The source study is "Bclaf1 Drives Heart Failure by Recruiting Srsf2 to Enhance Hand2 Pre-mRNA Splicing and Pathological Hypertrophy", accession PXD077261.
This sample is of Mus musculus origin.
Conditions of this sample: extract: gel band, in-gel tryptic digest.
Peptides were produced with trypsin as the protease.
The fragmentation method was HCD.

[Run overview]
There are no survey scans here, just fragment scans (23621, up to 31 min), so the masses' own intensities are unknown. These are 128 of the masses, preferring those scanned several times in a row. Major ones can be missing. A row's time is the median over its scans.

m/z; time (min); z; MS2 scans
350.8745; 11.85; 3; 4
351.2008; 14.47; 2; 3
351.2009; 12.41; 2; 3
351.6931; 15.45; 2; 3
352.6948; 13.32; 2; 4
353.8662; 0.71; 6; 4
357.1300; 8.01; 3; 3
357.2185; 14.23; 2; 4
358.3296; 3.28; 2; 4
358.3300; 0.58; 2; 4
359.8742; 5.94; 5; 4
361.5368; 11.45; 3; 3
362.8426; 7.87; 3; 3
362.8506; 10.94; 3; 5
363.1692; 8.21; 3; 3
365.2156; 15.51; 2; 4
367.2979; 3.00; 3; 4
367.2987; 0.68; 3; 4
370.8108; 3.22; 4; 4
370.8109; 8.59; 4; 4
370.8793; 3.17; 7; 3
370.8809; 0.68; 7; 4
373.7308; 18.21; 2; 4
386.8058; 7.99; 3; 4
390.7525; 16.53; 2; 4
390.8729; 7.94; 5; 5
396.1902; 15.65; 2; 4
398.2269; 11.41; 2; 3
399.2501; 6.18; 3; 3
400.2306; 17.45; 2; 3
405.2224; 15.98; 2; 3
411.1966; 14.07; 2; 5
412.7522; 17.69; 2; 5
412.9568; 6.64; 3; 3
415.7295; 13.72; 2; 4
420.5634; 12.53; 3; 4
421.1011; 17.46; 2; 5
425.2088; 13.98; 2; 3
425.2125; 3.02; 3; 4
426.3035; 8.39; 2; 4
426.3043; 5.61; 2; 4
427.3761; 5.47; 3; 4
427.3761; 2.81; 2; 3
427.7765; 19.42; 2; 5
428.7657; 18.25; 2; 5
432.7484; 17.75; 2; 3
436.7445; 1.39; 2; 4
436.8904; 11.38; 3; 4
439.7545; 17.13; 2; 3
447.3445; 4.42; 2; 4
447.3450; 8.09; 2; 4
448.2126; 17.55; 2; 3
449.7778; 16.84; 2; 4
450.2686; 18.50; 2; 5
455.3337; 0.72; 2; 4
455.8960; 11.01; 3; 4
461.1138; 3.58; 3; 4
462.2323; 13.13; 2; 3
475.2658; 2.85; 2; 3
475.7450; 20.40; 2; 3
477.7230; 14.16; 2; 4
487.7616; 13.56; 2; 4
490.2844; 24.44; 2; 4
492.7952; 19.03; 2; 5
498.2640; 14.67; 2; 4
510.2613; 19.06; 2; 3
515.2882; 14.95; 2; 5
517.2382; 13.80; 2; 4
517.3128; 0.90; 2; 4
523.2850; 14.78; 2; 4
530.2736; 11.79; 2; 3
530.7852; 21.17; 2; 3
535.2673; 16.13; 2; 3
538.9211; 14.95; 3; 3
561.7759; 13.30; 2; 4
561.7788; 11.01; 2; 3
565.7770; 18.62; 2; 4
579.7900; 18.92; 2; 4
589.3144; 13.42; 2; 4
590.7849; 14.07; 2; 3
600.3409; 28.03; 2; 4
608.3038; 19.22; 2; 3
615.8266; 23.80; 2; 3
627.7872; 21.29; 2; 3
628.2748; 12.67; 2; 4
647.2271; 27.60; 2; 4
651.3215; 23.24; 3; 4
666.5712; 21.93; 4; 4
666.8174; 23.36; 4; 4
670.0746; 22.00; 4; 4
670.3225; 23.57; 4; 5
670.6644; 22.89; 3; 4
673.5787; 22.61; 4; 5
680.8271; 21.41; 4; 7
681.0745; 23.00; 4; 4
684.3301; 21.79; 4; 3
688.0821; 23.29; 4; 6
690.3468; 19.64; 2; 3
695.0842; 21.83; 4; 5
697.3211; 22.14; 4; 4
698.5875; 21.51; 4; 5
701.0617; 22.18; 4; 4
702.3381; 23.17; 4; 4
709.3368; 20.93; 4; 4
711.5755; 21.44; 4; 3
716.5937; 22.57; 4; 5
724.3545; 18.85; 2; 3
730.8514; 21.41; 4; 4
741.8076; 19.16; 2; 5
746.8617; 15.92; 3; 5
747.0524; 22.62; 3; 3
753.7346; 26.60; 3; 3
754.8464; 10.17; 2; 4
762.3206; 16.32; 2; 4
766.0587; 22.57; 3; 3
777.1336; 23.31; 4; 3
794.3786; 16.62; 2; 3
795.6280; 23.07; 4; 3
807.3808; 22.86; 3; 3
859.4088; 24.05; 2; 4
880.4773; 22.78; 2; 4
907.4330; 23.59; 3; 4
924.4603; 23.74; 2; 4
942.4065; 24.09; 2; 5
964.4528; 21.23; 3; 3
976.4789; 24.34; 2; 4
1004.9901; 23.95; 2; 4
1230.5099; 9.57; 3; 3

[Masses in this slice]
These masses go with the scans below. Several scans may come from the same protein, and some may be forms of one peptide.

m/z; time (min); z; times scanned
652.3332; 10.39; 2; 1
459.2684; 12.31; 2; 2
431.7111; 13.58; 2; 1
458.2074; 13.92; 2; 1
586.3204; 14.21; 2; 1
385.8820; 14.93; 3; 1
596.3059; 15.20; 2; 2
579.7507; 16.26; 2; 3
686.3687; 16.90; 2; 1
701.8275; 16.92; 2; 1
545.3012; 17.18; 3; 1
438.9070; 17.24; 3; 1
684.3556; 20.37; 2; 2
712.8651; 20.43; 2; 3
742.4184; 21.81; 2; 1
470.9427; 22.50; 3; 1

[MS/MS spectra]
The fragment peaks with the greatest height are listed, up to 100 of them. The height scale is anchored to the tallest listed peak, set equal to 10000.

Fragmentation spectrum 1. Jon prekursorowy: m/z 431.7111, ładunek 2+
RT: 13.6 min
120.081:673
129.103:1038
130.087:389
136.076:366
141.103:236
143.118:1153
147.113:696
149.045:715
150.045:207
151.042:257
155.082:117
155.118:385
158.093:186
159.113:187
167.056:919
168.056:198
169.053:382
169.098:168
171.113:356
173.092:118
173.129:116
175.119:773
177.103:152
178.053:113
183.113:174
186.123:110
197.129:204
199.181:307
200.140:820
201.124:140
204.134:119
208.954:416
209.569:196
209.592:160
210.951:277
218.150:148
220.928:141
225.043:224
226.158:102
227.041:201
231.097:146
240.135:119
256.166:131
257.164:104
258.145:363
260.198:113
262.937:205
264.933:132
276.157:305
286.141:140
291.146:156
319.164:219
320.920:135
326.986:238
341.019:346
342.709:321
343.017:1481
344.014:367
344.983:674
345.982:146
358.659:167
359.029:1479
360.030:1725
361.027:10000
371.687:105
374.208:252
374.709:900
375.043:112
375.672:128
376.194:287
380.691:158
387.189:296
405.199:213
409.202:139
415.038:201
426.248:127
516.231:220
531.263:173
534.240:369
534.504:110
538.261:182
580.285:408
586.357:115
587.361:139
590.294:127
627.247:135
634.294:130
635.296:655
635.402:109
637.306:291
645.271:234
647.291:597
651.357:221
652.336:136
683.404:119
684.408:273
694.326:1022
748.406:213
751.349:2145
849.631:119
Candidate peptides:
1. KEEEEAK (toss-up)
2. QLSEEEK (long shot)
Another sequence also explains some of the peaks.
Source protein: Amyloid beta A4 precursor protein-binding family B member 1-interacting protein (Apbb1ip, Q8R5A3) (or a close relative), if the peptide is right
Interpreted peaks for the first candidate:
y1-H2O: 129.103
y1-NH3: 130.087
y1: 147.113
y2-H2O: 200.140
y2-NH3: 201.124
y2: 218.150
b2-H2O: 240.135
b2: 258.145
b6^2: 358.659
b3: 387.189
b4: 516.231
b5: 645.271

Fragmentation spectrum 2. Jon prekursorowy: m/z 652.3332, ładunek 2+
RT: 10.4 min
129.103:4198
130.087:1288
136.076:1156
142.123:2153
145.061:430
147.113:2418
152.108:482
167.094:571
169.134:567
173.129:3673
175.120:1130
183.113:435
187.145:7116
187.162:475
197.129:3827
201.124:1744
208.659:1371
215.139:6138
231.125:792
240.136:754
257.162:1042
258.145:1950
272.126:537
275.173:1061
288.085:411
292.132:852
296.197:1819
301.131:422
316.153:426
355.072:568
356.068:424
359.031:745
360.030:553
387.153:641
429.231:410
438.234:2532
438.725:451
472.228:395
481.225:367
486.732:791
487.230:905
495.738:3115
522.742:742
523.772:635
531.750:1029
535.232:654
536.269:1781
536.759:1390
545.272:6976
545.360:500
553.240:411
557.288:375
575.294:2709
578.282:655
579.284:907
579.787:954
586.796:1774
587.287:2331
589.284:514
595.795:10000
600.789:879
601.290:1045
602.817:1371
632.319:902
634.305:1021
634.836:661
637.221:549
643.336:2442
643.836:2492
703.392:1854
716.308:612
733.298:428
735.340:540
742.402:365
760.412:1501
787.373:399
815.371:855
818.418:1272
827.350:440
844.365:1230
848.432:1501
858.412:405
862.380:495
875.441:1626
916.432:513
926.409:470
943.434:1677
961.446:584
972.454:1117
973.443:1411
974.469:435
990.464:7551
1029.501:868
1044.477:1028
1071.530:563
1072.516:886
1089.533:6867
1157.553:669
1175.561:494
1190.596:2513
Candidate peptides:
1. ITVDDK[+57.0215]HYQK (long shot)
2. ITVDD[+57.0215]KHYQK (long shot)
3. ITVDDKH[+57.0215]YQK (long shot)
The peaks do not settle the modification site.
Source protein: Alpha-S2-casein (CSN1S2, P02663, Bos taurus), a common contaminant, if the peptide is right
Interpreted peaks for the first candidate:
y1-H2O: 129.103
y1-NH3: 130.087
immonium Y: 136.076
y1: 147.113
int(TV-CO): 173.129
int(TV-H2O): 183.113
a2: 187.145
b2-H2O: 197.129
int(TV): 201.124
b2: 215.139
y2-H2O: 257.162
y2-NH3: 258.145
y2: 275.173
int(YQ): 292.132
b3-H2O: 296.197
int(HY): 301.131
int(TVD): 316.153
b4: 429.231
y3: 438.234
y7-H2O^2: 486.732
y7-H2O^2+i: 487.230
y7^2: 495.738
y8-H2O^2: 536.269
y8-NH3^2: 536.759
y8^2: 545.272
int(DDK[+57.0215]H): 553.240
y4-H2O: 557.288
y4: 575.294
b9^2: 579.284
b9^2+i: 579.787
y9-H2O^2: 586.796
y9-NH3^2: 587.287
y9^2: 595.795
precursor-H2O^2: 643.336
precursor-H2O^2+i: 643.836
y5: 760.412
b7-H2O: 848.432
y6-NH3: 858.412
y6: 875.441
y7-H2O: 972.454
y7-NH3: 973.443
y7: 990.464
b8: 1029.501
y8-H2O: 1071.530
y8-NH3: 1072.516
y8: 1089.533
b9: 1157.553
y9: 1190.596

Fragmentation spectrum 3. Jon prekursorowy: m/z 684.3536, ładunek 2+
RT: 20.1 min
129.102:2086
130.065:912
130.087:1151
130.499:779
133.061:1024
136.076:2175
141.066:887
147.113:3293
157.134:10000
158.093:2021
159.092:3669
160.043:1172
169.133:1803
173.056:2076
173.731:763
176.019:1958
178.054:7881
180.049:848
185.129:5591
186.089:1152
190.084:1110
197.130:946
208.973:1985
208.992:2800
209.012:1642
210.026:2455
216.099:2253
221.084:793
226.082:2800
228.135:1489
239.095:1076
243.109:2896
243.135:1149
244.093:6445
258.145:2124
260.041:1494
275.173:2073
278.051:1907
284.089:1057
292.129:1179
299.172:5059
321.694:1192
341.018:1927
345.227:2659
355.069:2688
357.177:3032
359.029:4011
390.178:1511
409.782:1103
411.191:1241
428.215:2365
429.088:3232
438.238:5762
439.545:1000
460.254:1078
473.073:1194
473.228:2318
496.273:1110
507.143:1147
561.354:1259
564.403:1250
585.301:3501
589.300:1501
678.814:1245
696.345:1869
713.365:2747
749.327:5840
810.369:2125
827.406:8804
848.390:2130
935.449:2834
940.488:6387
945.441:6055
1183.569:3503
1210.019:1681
Candidate peptides:
1. ALNEINQFYQK (near certain)
Source protein: Alpha-S2-casein (CSN1S2, P02663, Bos taurus), a common contaminant
Interpreted peaks:
y1-H2O: 129.102
y1-NH3: 130.087
immonium Y: 136.076
y1: 147.113
a2: 157.134
b2: 185.129
y2-NH3: 258.145
y2: 275.173
b3: 299.172
int(LNE): 357.177
int(NQF): 390.178
b4-NH3: 411.191
b4: 428.215
y3: 438.238
y4: 585.301
y5-NH3: 696.345
y5: 713.365
y6-NH3: 810.369
y6: 827.406
y7: 940.488
y9: 1183.569
Probably co-isolated: NALVSHLDGTTPVC[+57.0215]EDIGR [z=3] - b2 186.089, y3 345.227, y4 460.254, y6 749.327, y7 848.390, y8 945.441

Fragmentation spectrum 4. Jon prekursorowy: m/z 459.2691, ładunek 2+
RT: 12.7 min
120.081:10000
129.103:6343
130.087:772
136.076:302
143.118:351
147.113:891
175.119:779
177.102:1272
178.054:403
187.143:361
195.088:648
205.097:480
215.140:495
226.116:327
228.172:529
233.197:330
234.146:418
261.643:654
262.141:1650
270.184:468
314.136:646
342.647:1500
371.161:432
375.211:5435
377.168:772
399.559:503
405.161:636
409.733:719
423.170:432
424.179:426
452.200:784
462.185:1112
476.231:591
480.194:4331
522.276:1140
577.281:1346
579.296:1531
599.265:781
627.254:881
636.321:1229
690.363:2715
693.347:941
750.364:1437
Candidate peptides:
1. VKITVDDK (near certain)
Source protein: Alpha-S2-casein (CSN1S2, P02663, Bos taurus), a common contaminant
Interpreted peaks:
y1-H2O: 129.103
y1-NH3: 130.087
y1: 147.113
b2: 228.172
y2: 262.141
y3: 377.168
y7^2: 409.733
y4: 476.231
y5: 577.281
y6: 690.363

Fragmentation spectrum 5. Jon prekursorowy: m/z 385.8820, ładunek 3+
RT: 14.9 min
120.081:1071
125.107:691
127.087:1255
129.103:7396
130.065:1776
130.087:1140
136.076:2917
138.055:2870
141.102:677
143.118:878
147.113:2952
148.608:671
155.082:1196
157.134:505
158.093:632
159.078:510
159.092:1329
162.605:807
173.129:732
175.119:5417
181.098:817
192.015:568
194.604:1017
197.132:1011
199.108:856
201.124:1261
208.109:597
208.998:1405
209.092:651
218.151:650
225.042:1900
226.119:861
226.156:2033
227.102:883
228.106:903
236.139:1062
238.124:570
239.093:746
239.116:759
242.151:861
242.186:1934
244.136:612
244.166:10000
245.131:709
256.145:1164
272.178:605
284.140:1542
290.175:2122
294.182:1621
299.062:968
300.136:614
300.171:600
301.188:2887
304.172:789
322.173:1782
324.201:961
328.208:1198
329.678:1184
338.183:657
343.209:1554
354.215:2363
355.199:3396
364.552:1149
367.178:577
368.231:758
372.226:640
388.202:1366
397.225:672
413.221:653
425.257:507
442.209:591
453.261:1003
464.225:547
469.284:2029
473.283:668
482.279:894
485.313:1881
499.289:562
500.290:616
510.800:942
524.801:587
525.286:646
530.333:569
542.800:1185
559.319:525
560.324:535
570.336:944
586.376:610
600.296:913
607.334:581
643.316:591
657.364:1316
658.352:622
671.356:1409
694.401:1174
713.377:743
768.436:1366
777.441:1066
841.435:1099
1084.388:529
Candidate peptides:
1. [+57.0215]-AMKPWIQPK (toss-up)
2. AMK[+57.0215]PWIQPK (long shot)
3. AM[+57.0215]KPWIQPK (long shot)
The peaks do not settle the modification site.
Source protein: Alpha-S2-casein (CSN1S2, P02663, Bos taurus), a common contaminant, if the peptide is right
Interpreted peaks for the first candidate:
y1-H2O: 129.103
y1-NH3: 130.087
y1: 147.113
immonium W: 159.092
b3^2: 194.604
y2-H2O: 226.156
y2: 244.166
y3-H2O: 354.215
y3-NH3: 355.199
y3: 372.226
b3: 388.202
y4: 485.313
y6: 768.436

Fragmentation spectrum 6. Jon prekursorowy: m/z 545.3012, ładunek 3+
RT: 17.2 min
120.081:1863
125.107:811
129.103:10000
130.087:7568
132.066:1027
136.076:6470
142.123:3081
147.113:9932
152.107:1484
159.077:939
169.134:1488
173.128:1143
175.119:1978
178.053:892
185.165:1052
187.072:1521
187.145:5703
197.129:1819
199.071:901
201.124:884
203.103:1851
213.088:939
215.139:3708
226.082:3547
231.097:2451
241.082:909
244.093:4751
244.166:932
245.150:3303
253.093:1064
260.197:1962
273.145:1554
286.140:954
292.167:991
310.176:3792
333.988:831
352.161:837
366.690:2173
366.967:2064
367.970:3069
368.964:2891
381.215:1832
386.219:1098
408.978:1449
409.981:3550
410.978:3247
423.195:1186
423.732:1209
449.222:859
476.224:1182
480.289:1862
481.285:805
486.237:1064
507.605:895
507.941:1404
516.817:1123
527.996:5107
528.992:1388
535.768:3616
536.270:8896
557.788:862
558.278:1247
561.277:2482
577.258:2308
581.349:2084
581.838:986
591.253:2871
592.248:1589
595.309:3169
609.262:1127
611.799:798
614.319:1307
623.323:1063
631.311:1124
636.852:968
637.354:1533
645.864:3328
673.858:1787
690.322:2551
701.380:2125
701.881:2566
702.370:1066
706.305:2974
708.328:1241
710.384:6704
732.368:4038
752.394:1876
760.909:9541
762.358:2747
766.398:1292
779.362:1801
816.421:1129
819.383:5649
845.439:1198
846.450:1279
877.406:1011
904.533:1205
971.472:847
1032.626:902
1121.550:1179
Candidate peptides:
1. LTEEEKNRLNFLK (near certain)
Source protein: Alpha-S2-casein (CSN1S2, P02663, Bos taurus), a common contaminant
Interpreted peaks:
immonium F: 120.081
y1-H2O: 129.103
y1-NH3: 130.087
y1: 147.113
a2: 187.145
b2-H2O: 197.129
b2: 215.139
y2: 260.197
y12^3: 507.605
y12^3+i: 507.941
y8^2: 516.817
y9^2: 581.349
b10^2: 614.319
y10-H2O^2: 636.852
y10-NH3^2: 637.354
y10^2: 645.864
y11-H2O^2: 701.380
y11-NH3^2: 701.881
y11^2: 710.384
y12-NH3^2: 752.394
y12^2: 760.909
y7: 904.533
y8: 1032.626

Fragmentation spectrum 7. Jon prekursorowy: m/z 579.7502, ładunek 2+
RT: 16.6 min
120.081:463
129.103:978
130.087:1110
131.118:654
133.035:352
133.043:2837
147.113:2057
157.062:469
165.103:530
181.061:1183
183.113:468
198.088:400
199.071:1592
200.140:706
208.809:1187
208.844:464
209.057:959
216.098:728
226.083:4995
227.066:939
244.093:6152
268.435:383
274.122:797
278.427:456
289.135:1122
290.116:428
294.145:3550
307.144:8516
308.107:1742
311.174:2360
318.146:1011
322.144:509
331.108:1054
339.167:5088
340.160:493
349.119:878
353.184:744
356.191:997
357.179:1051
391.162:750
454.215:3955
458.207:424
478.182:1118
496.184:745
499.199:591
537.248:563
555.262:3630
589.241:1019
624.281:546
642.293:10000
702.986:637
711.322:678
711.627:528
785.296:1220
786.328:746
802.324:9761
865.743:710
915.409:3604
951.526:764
Candidate peptides:
1. ENLC[+57.0215]STFC[+57.0215]K (near certain)
Source protein: Alpha-S2-casein (CSN1S2, P02663, Bos taurus), a common contaminant
Interpreted peaks:
immonium F: 120.081
y1-H2O: 129.103
y1-NH3: 130.087
immonium C(cam): 133.043
y1: 147.113
a2: 216.098
b2-H2O: 226.083
b2-NH3: 227.066
b2: 244.093
int(LC[+57.0215]): 274.122
y2-H2O: 289.135
y2-NH3: 290.116
y2: 307.144
int(FC[+57.0215]): 308.107
int(C[+57.0215]ST-H2O): 331.108
b3-H2O: 339.167
int(C[+57.0215]ST): 349.119
b3: 357.179
y3: 454.215
y7^2: 458.207
int(C[+57.0215]STF): 496.184
b4-H2O: 499.199
y4-H2O: 537.248
y4: 555.262
y5-H2O: 624.281
y5: 642.293
y6-NH3: 785.296
y6: 802.324
y7: 915.409

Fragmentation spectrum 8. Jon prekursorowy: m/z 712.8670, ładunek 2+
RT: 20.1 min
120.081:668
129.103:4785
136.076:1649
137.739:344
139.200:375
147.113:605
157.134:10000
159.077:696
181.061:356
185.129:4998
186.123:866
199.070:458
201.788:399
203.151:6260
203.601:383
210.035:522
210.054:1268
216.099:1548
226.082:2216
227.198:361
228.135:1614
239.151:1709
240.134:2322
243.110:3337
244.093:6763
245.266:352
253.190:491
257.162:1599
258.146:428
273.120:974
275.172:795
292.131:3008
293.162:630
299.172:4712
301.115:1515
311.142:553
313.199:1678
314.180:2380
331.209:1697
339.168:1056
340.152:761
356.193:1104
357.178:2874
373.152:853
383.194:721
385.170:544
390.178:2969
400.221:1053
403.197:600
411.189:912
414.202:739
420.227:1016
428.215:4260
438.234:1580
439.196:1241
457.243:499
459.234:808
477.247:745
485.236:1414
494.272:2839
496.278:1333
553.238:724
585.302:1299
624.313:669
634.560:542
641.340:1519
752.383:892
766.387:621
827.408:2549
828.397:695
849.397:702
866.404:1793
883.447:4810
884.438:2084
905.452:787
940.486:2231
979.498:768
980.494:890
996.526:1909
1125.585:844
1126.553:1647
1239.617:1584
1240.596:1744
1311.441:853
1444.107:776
Against scan 3, the neutral mass is about 57.03 Da heavier. The peaks in common include that scan's b2, b3, y1, y2, y3, y4, y6 and y7. Shifted by that mass: that scan's b4 to 485.236, y9 to 1240.596.
Candidate peptides:
1. ALNE[+57.0215]INQFYQK (very likely)
Source protein: Alpha-S2-casein (CSN1S2, P02663, Bos taurus), a common contaminant
Interpreted peaks:
immonium F: 120.081
y1-H2O: 129.103
immonium Y: 136.076
y1: 147.113
a2: 157.134
b2: 185.129
y2-H2O: 257.162
y2-NH3: 258.146
y2: 275.172
b3: 299.172
int(INQ): 356.193
int(NQF): 390.178
y6^2: 414.202
y3-H2O: 420.227
y3: 438.234
int(QFY): 439.196
a4: 457.243
b4: 485.236
int(NQFY): 553.238
y4: 585.302
y6: 827.408
y7: 940.486
y8: 1126.553
y9: 1240.596

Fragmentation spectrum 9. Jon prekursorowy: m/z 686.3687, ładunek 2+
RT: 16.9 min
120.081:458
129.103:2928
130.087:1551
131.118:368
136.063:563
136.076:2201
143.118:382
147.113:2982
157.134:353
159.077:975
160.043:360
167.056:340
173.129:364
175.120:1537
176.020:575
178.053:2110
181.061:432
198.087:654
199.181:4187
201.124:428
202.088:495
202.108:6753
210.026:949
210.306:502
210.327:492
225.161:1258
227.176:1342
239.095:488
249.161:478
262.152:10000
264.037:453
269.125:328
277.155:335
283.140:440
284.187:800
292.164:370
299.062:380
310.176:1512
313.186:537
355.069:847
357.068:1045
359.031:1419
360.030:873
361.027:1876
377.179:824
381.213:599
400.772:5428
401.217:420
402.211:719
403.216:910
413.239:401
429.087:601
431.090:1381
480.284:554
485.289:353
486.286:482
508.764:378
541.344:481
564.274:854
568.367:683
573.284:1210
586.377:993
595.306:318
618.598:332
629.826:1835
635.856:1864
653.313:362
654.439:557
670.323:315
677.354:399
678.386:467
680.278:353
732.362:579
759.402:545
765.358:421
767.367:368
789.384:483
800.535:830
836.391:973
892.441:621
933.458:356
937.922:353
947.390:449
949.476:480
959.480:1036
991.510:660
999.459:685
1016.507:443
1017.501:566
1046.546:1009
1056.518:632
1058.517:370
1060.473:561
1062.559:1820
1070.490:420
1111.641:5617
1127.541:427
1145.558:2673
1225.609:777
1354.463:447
Candidate peptides:
1. IIE[+57.0215]NLHDVAYK (toss-up)
2. IIENLH[+57.0215]DVAYK (long shot)
The peaks do not settle the modification site.
Source protein: Cytochrome b-c1 complex subunit 2, mitochondrial (Uqcrc2, Q9DB77), if the peptide is right
Interpreted peaks for the first candidate:
y1-H2O: 129.103
y1-NH3: 130.087
immonium Y: 136.076
y1: 147.113
a2: 199.181
b2: 227.176
y2-H2O: 292.164
y2: 310.176
y3: 381.213
b3: 413.239
y4: 480.284
y9-H2O^2: 564.274
y9^2: 573.284
y5: 595.306
y10^2: 629.826
precursor-H2O^2: 677.354
y6: 732.362
b6-H2O: 759.402
b7: 892.441
y8: 959.480
b8: 991.510
b9: 1062.559
y9-H2O: 1127.541
y9: 1145.558
b10: 1225.609

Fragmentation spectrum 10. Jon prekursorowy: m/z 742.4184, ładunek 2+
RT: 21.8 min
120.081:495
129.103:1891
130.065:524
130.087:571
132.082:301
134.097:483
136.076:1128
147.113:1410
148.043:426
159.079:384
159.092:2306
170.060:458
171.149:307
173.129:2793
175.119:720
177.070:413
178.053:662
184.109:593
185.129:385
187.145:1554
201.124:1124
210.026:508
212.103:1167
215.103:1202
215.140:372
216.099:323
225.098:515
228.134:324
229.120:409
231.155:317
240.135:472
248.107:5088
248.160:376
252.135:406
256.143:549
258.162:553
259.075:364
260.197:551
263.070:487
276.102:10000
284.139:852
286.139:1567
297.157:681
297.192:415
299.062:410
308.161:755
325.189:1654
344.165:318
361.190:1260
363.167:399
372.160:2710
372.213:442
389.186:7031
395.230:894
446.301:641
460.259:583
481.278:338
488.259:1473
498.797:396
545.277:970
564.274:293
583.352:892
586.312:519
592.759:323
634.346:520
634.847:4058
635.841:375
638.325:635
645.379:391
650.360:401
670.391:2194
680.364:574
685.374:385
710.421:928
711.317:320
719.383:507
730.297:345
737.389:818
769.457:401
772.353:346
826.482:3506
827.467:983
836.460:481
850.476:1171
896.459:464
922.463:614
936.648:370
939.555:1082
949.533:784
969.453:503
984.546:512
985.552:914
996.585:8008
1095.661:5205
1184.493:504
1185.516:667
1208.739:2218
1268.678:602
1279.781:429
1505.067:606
Candidate peptides:
1. [+57.0215]-M[+15.9949]ALVGLGVSHSVLK (very likely)
Source protein: Cytochrome b-c1 complex subunit 2, mitochondrial (Uqcrc2, Q9DB77)
Interpreted peaks:
y1-H2O: 129.103
y1-NH3: 130.087
y1: 147.113
a1: 177.070
int(AL): 185.129
b2-CH4SO: 212.103
int(SH): 225.098
int(GLG): 228.134
a2: 248.107
y2: 260.197
b2: 276.102
b3-CH4SO: 325.189
a3: 361.190
b3: 389.186
y4: 446.301
a4: 460.259
b5-CH4SO: 481.278
b4: 488.259
y10^2: 498.797
b5: 545.277
y5: 583.352
y6: 670.391
precursor-CH4SO^2: 710.421
y7: 769.457
y8: 826.482
y9: 939.555
y10: 996.585
y11: 1095.661
y12: 1208.739
y13: 1279.781

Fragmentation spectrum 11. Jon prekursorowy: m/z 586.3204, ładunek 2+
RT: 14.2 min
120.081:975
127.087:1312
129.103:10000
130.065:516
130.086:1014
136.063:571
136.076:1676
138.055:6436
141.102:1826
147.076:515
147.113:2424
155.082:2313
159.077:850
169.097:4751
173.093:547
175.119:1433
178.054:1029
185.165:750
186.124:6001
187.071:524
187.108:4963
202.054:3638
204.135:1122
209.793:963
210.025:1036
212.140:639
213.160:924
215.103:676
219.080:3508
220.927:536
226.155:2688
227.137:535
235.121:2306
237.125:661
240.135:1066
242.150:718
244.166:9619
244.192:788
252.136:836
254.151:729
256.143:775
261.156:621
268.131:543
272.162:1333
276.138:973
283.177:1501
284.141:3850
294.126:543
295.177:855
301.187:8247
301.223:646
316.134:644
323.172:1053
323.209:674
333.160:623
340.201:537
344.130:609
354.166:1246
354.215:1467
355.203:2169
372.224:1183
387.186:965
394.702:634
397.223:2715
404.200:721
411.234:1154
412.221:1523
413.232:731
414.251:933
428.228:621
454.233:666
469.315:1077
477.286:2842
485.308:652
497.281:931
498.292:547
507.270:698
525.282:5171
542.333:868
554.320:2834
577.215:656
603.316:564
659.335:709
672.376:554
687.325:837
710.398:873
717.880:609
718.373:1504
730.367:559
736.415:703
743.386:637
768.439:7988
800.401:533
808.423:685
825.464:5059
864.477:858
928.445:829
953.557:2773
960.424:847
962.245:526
Candidate peptides:
1. AM[+15.9949]K[+57.0215]PWIQPK (likely)
Source protein: Alpha-S2-casein (CSN1S2, P02663, Bos taurus), a common contaminant, if the peptide is right
Interpreted peaks:
y1-H2O: 129.103
y1-NH3: 130.086
y1: 147.113
b2-CH4SO: 155.082
b2: 219.080
y2-H2O: 226.155
y2-NH3: 227.137
y2: 244.166
y3-H2O: 354.215
y3-NH3: 355.203
y3: 372.224
int(PWI): 397.223
b3: 404.200
int(WIQ): 428.228
y7^2: 477.286
y4: 485.308
int(PWIQ): 525.282
precursor-CH4SO^2: 554.320
a5: 659.335
b5: 687.325
b6-CH4SO: 736.415
y6: 768.439
b7-CH4SO: 864.477
y7: 953.557

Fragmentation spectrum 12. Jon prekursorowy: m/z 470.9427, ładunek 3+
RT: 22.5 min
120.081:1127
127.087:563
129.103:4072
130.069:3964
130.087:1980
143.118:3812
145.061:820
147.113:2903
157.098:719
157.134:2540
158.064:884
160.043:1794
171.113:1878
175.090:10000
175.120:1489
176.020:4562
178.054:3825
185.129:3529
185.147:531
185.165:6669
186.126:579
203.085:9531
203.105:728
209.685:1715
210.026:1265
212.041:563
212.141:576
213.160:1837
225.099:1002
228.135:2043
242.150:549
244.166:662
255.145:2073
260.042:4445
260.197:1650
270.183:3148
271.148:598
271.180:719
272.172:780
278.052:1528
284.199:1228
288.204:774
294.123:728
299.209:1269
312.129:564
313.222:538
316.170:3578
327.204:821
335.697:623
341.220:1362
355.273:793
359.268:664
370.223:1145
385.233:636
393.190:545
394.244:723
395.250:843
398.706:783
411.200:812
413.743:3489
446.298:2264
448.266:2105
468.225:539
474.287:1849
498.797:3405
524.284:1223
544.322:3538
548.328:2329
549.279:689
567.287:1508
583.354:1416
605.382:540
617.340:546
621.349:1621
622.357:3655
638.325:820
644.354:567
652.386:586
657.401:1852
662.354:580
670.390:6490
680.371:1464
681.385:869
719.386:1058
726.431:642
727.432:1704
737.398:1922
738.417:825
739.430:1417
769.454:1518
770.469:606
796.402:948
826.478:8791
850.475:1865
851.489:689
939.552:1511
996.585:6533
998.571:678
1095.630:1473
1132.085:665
Compared with scan 10, this peptide measures about 73.02 Da lighter. Shared peaks include scan 10's y4, y5, y6, y7, y8, y9, y10 and y10^2. Shifted by that mass: that scan's b2 to 203.085, b3 to 316.170.
Candidate peptides:
1. MALVGLGVSHSVLK (near certain)
Source protein: Cytochrome b-c1 complex subunit 2, mitochondrial (Uqcrc2, Q9DB77)
Interpreted peaks:
y1-H2O: 129.103
y1-NH3: 130.087
y1: 147.113
a2: 175.090
b2: 203.085
int(GLG): 228.135
y2: 260.197
int(LVG): 270.183
int(ALV): 284.199
int(SHS-H2O): 294.123
int(SHS): 312.129
b3: 316.170
int(VGLG): 327.204
y6^2: 335.697
int(ALVG): 341.220
y3: 359.268
y7^2: 385.233
int(VSHS): 411.200
y8^2: 413.743
y4: 446.298
y10^2: 498.797
y11^2: 548.328
y5: 583.354
y6-H2O: 652.386
y6: 670.390
y7: 769.454
y8: 826.478
y9: 939.552
y10: 996.585

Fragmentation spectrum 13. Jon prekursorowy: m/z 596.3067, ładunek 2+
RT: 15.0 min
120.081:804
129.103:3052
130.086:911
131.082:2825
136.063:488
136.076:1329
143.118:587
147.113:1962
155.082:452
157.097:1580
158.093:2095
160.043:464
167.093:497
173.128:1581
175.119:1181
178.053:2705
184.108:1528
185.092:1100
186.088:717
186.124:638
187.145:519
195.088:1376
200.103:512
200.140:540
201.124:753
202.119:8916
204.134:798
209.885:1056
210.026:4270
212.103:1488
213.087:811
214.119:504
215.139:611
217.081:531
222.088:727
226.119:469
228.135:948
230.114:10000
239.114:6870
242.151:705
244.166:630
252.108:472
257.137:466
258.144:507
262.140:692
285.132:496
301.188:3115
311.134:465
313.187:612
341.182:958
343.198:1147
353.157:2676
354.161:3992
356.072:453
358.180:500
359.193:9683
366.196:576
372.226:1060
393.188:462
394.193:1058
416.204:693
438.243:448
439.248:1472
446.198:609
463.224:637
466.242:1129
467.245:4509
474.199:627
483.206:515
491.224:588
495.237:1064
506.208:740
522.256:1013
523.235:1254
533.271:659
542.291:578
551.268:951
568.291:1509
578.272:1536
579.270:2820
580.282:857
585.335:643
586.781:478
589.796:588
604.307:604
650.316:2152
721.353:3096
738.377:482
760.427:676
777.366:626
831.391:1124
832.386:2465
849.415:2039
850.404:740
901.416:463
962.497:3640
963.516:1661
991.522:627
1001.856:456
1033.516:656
Candidate peptides:
1. [+57.0215]-TAIQAAGYPDK (toss-up)
Source protein: Beta-enolase (Eno3, P21550), if the peptide is right
Interpreted peaks:
y1-H2O: 129.103
y1-NH3: 130.086
a1: 131.082
immonium Y: 136.076
y1: 147.113
int(PD-CO): 185.092
int(QA): 200.103
a2: 202.119
b2-H2O: 212.103
int(PD): 213.087
b2: 230.114
int(IQ): 242.151
y2: 262.140
int(AIQ): 313.187
y3-H2O: 341.182
b3: 343.198
y3: 359.193
y8-H2O^2: 416.204
y4: 522.256
b5: 542.291
y6: 650.316
y7: 721.353
y8-NH3: 832.386
y8: 849.415
y9: 962.497

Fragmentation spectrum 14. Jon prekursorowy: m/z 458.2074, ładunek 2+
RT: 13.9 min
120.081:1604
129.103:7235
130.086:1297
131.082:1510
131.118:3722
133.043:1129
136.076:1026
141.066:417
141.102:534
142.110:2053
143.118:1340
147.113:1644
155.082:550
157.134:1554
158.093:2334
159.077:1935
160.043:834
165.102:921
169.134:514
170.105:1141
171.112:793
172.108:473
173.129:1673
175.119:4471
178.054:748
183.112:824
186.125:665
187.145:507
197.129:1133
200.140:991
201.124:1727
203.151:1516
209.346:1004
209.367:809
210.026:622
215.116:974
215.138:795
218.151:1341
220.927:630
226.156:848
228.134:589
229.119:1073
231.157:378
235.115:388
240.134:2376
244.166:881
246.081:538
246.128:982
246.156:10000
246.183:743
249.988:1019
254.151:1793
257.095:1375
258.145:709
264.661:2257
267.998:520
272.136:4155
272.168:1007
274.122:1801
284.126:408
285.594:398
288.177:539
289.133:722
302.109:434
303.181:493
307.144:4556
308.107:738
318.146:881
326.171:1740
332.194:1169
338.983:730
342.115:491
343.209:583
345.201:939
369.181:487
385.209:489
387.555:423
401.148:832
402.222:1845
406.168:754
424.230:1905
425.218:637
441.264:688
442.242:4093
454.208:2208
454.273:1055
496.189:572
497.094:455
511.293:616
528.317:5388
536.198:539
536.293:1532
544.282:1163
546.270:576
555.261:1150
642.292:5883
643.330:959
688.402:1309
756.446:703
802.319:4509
Compared with scan 7, this peptide measures about 243.09 Da lighter. Recurring here: that scan's y1, y2, y3, y4, y5 and y6.
Candidate peptides:
1. LC[+57.0215]STFC[+57.0215]K (near certain)
Source protein: Alpha-S2-casein (CSN1S2, P02663, Bos taurus), a common contaminant
Interpreted peaks:
immonium F: 120.081
y1-H2O: 129.103
y1-NH3: 130.086
immonium C(cam): 133.043
y1: 147.113
a2: 246.128
b2: 274.122
y2-H2O: 289.133
y2: 307.144
y3: 454.208
y4: 555.261
y5: 642.292
y6: 802.319

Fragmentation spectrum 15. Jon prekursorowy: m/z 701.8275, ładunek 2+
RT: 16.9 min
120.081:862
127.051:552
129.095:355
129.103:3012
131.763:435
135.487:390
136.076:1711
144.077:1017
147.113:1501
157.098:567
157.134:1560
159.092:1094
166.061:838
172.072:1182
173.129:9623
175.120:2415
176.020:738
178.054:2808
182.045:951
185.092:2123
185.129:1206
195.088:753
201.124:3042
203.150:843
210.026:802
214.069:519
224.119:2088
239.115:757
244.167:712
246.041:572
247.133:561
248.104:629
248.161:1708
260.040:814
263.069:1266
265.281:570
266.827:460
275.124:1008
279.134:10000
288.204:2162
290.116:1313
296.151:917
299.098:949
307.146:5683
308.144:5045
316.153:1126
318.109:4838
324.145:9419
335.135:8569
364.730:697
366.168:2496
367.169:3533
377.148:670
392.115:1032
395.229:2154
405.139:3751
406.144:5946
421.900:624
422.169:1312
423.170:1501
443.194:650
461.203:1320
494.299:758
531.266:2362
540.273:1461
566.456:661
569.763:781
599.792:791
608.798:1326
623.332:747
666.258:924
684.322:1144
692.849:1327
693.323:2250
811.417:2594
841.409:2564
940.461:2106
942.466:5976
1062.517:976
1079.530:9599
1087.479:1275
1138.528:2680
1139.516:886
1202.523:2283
Candidate peptides:
1. TVDM[+15.9949]ESTEVFTK (near certain)
Source protein: Alpha-S2-casein (CSN1S2, P02663, Bos taurus), a common contaminant
Interpreted peaks:
immonium F: 120.081
y1-H2O: 129.103
y1: 147.113
a2: 173.129
b2: 201.124
y2: 248.161
b3: 316.153
y3: 395.229
y4: 494.299
y5: 623.332
precursor-NH3^2: 693.323
y7: 811.417
y8: 940.461
y9: 1087.479
y10-CH4SO: 1138.528
y10: 1202.523

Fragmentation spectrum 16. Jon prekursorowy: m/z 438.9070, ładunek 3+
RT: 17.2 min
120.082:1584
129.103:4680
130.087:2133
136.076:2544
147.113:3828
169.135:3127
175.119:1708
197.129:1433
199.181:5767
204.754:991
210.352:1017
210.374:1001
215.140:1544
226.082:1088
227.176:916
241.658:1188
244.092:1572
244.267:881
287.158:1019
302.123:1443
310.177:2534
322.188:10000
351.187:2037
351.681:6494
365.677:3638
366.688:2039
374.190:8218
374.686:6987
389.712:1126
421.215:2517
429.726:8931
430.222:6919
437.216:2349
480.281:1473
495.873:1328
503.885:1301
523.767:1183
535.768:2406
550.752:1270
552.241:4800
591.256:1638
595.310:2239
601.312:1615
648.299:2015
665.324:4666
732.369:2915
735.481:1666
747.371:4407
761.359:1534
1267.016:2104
Candidate peptides:
1. IIENLHDVAYK (near certain)
Source protein: Cytochrome b-c1 complex subunit 2, mitochondrial (Uqcrc2, Q9DB77)
Interpreted peaks:
y1-H2O: 129.103
y1-NH3: 130.087
immonium Y: 136.076
y1: 147.113
a2: 199.181
b2: 227.176
y2: 310.177
y6^2: 366.688
y4: 480.281
y9-H2O^2: 535.768
y5: 595.310
y10^2: 601.312
y6: 732.369

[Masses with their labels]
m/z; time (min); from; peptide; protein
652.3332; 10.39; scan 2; ITVDDK[+57.0215]HYQK (only a guess); CSN1S2 of Bos taurus, a contaminant, if the peptide is right
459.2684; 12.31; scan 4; VKITVDDK; CSN1S2 of Bos taurus, a contaminant
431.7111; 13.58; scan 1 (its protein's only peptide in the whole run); KEEEEAK (uncertain); Apbb1ip (or a close relative), if the peptide is right (rests on one peptide)
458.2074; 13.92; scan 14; LC[+57.0215]STFC[+57.0215]K; CSN1S2 of Bos taurus, a contaminant
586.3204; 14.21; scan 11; AM[+15.9949]K[+57.0215]PWIQPK (uncertain); CSN1S2 of Bos taurus, a contaminant, if the peptide is right
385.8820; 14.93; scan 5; [+57.0215]-AMKPWIQPK (only a guess); CSN1S2 of Bos taurus, a contaminant, if the peptide is right
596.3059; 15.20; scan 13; [+57.0215]-TAIQAAGYPDK (uncertain); Eno3, if the peptide is right
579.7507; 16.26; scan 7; ENLC[+57.0215]STFC[+57.0215]K; CSN1S2 of Bos taurus, a contaminant
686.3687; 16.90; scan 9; IIE[+57.0215]NLHDVAYK (only a guess); Uqcrc2, if the peptide is right
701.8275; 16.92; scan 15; TVDM[+15.9949]ESTEVFTK; CSN1S2 of Bos taurus, a contaminant
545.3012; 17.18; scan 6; LTEEEKNRLNFLK; CSN1S2 of Bos taurus, a contaminant
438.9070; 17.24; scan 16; IIENLHDVAYK; Uqcrc2
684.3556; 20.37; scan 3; ALNEINQFYQK; CSN1S2 of Bos taurus, a contaminant
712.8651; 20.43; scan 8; ALNE[+57.0215]INQFYQK; CSN1S2 of Bos taurus, a contaminant
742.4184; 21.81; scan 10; [+57.0215]-M[+15.9949]ALVGLGVSHSVLK; Uqcrc2
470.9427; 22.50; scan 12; MALVGLGVSHSVLK; Uqcrc2

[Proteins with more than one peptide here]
- Scans 3, 4, 6, 7, 8, 14 and 15: 6 peptides of Alpha-S2-casein (CSN1S2, P02663, Bos taurus), a common contaminant. These scans cover residues 48-56, 84-91, 96-106, 153-164 and 168-180 of its 222 residues. Scans 2, 5 and 11 may belong here too.
- Scans 10, 12 and 16: 2 peptides of Cytochrome b-c1 complex subunit 2, mitochondrial (Uqcrc2, Q9DB77). These scans cover residues 173-183 and 218-231 of its 453 residues. Scan 9 may belong here too.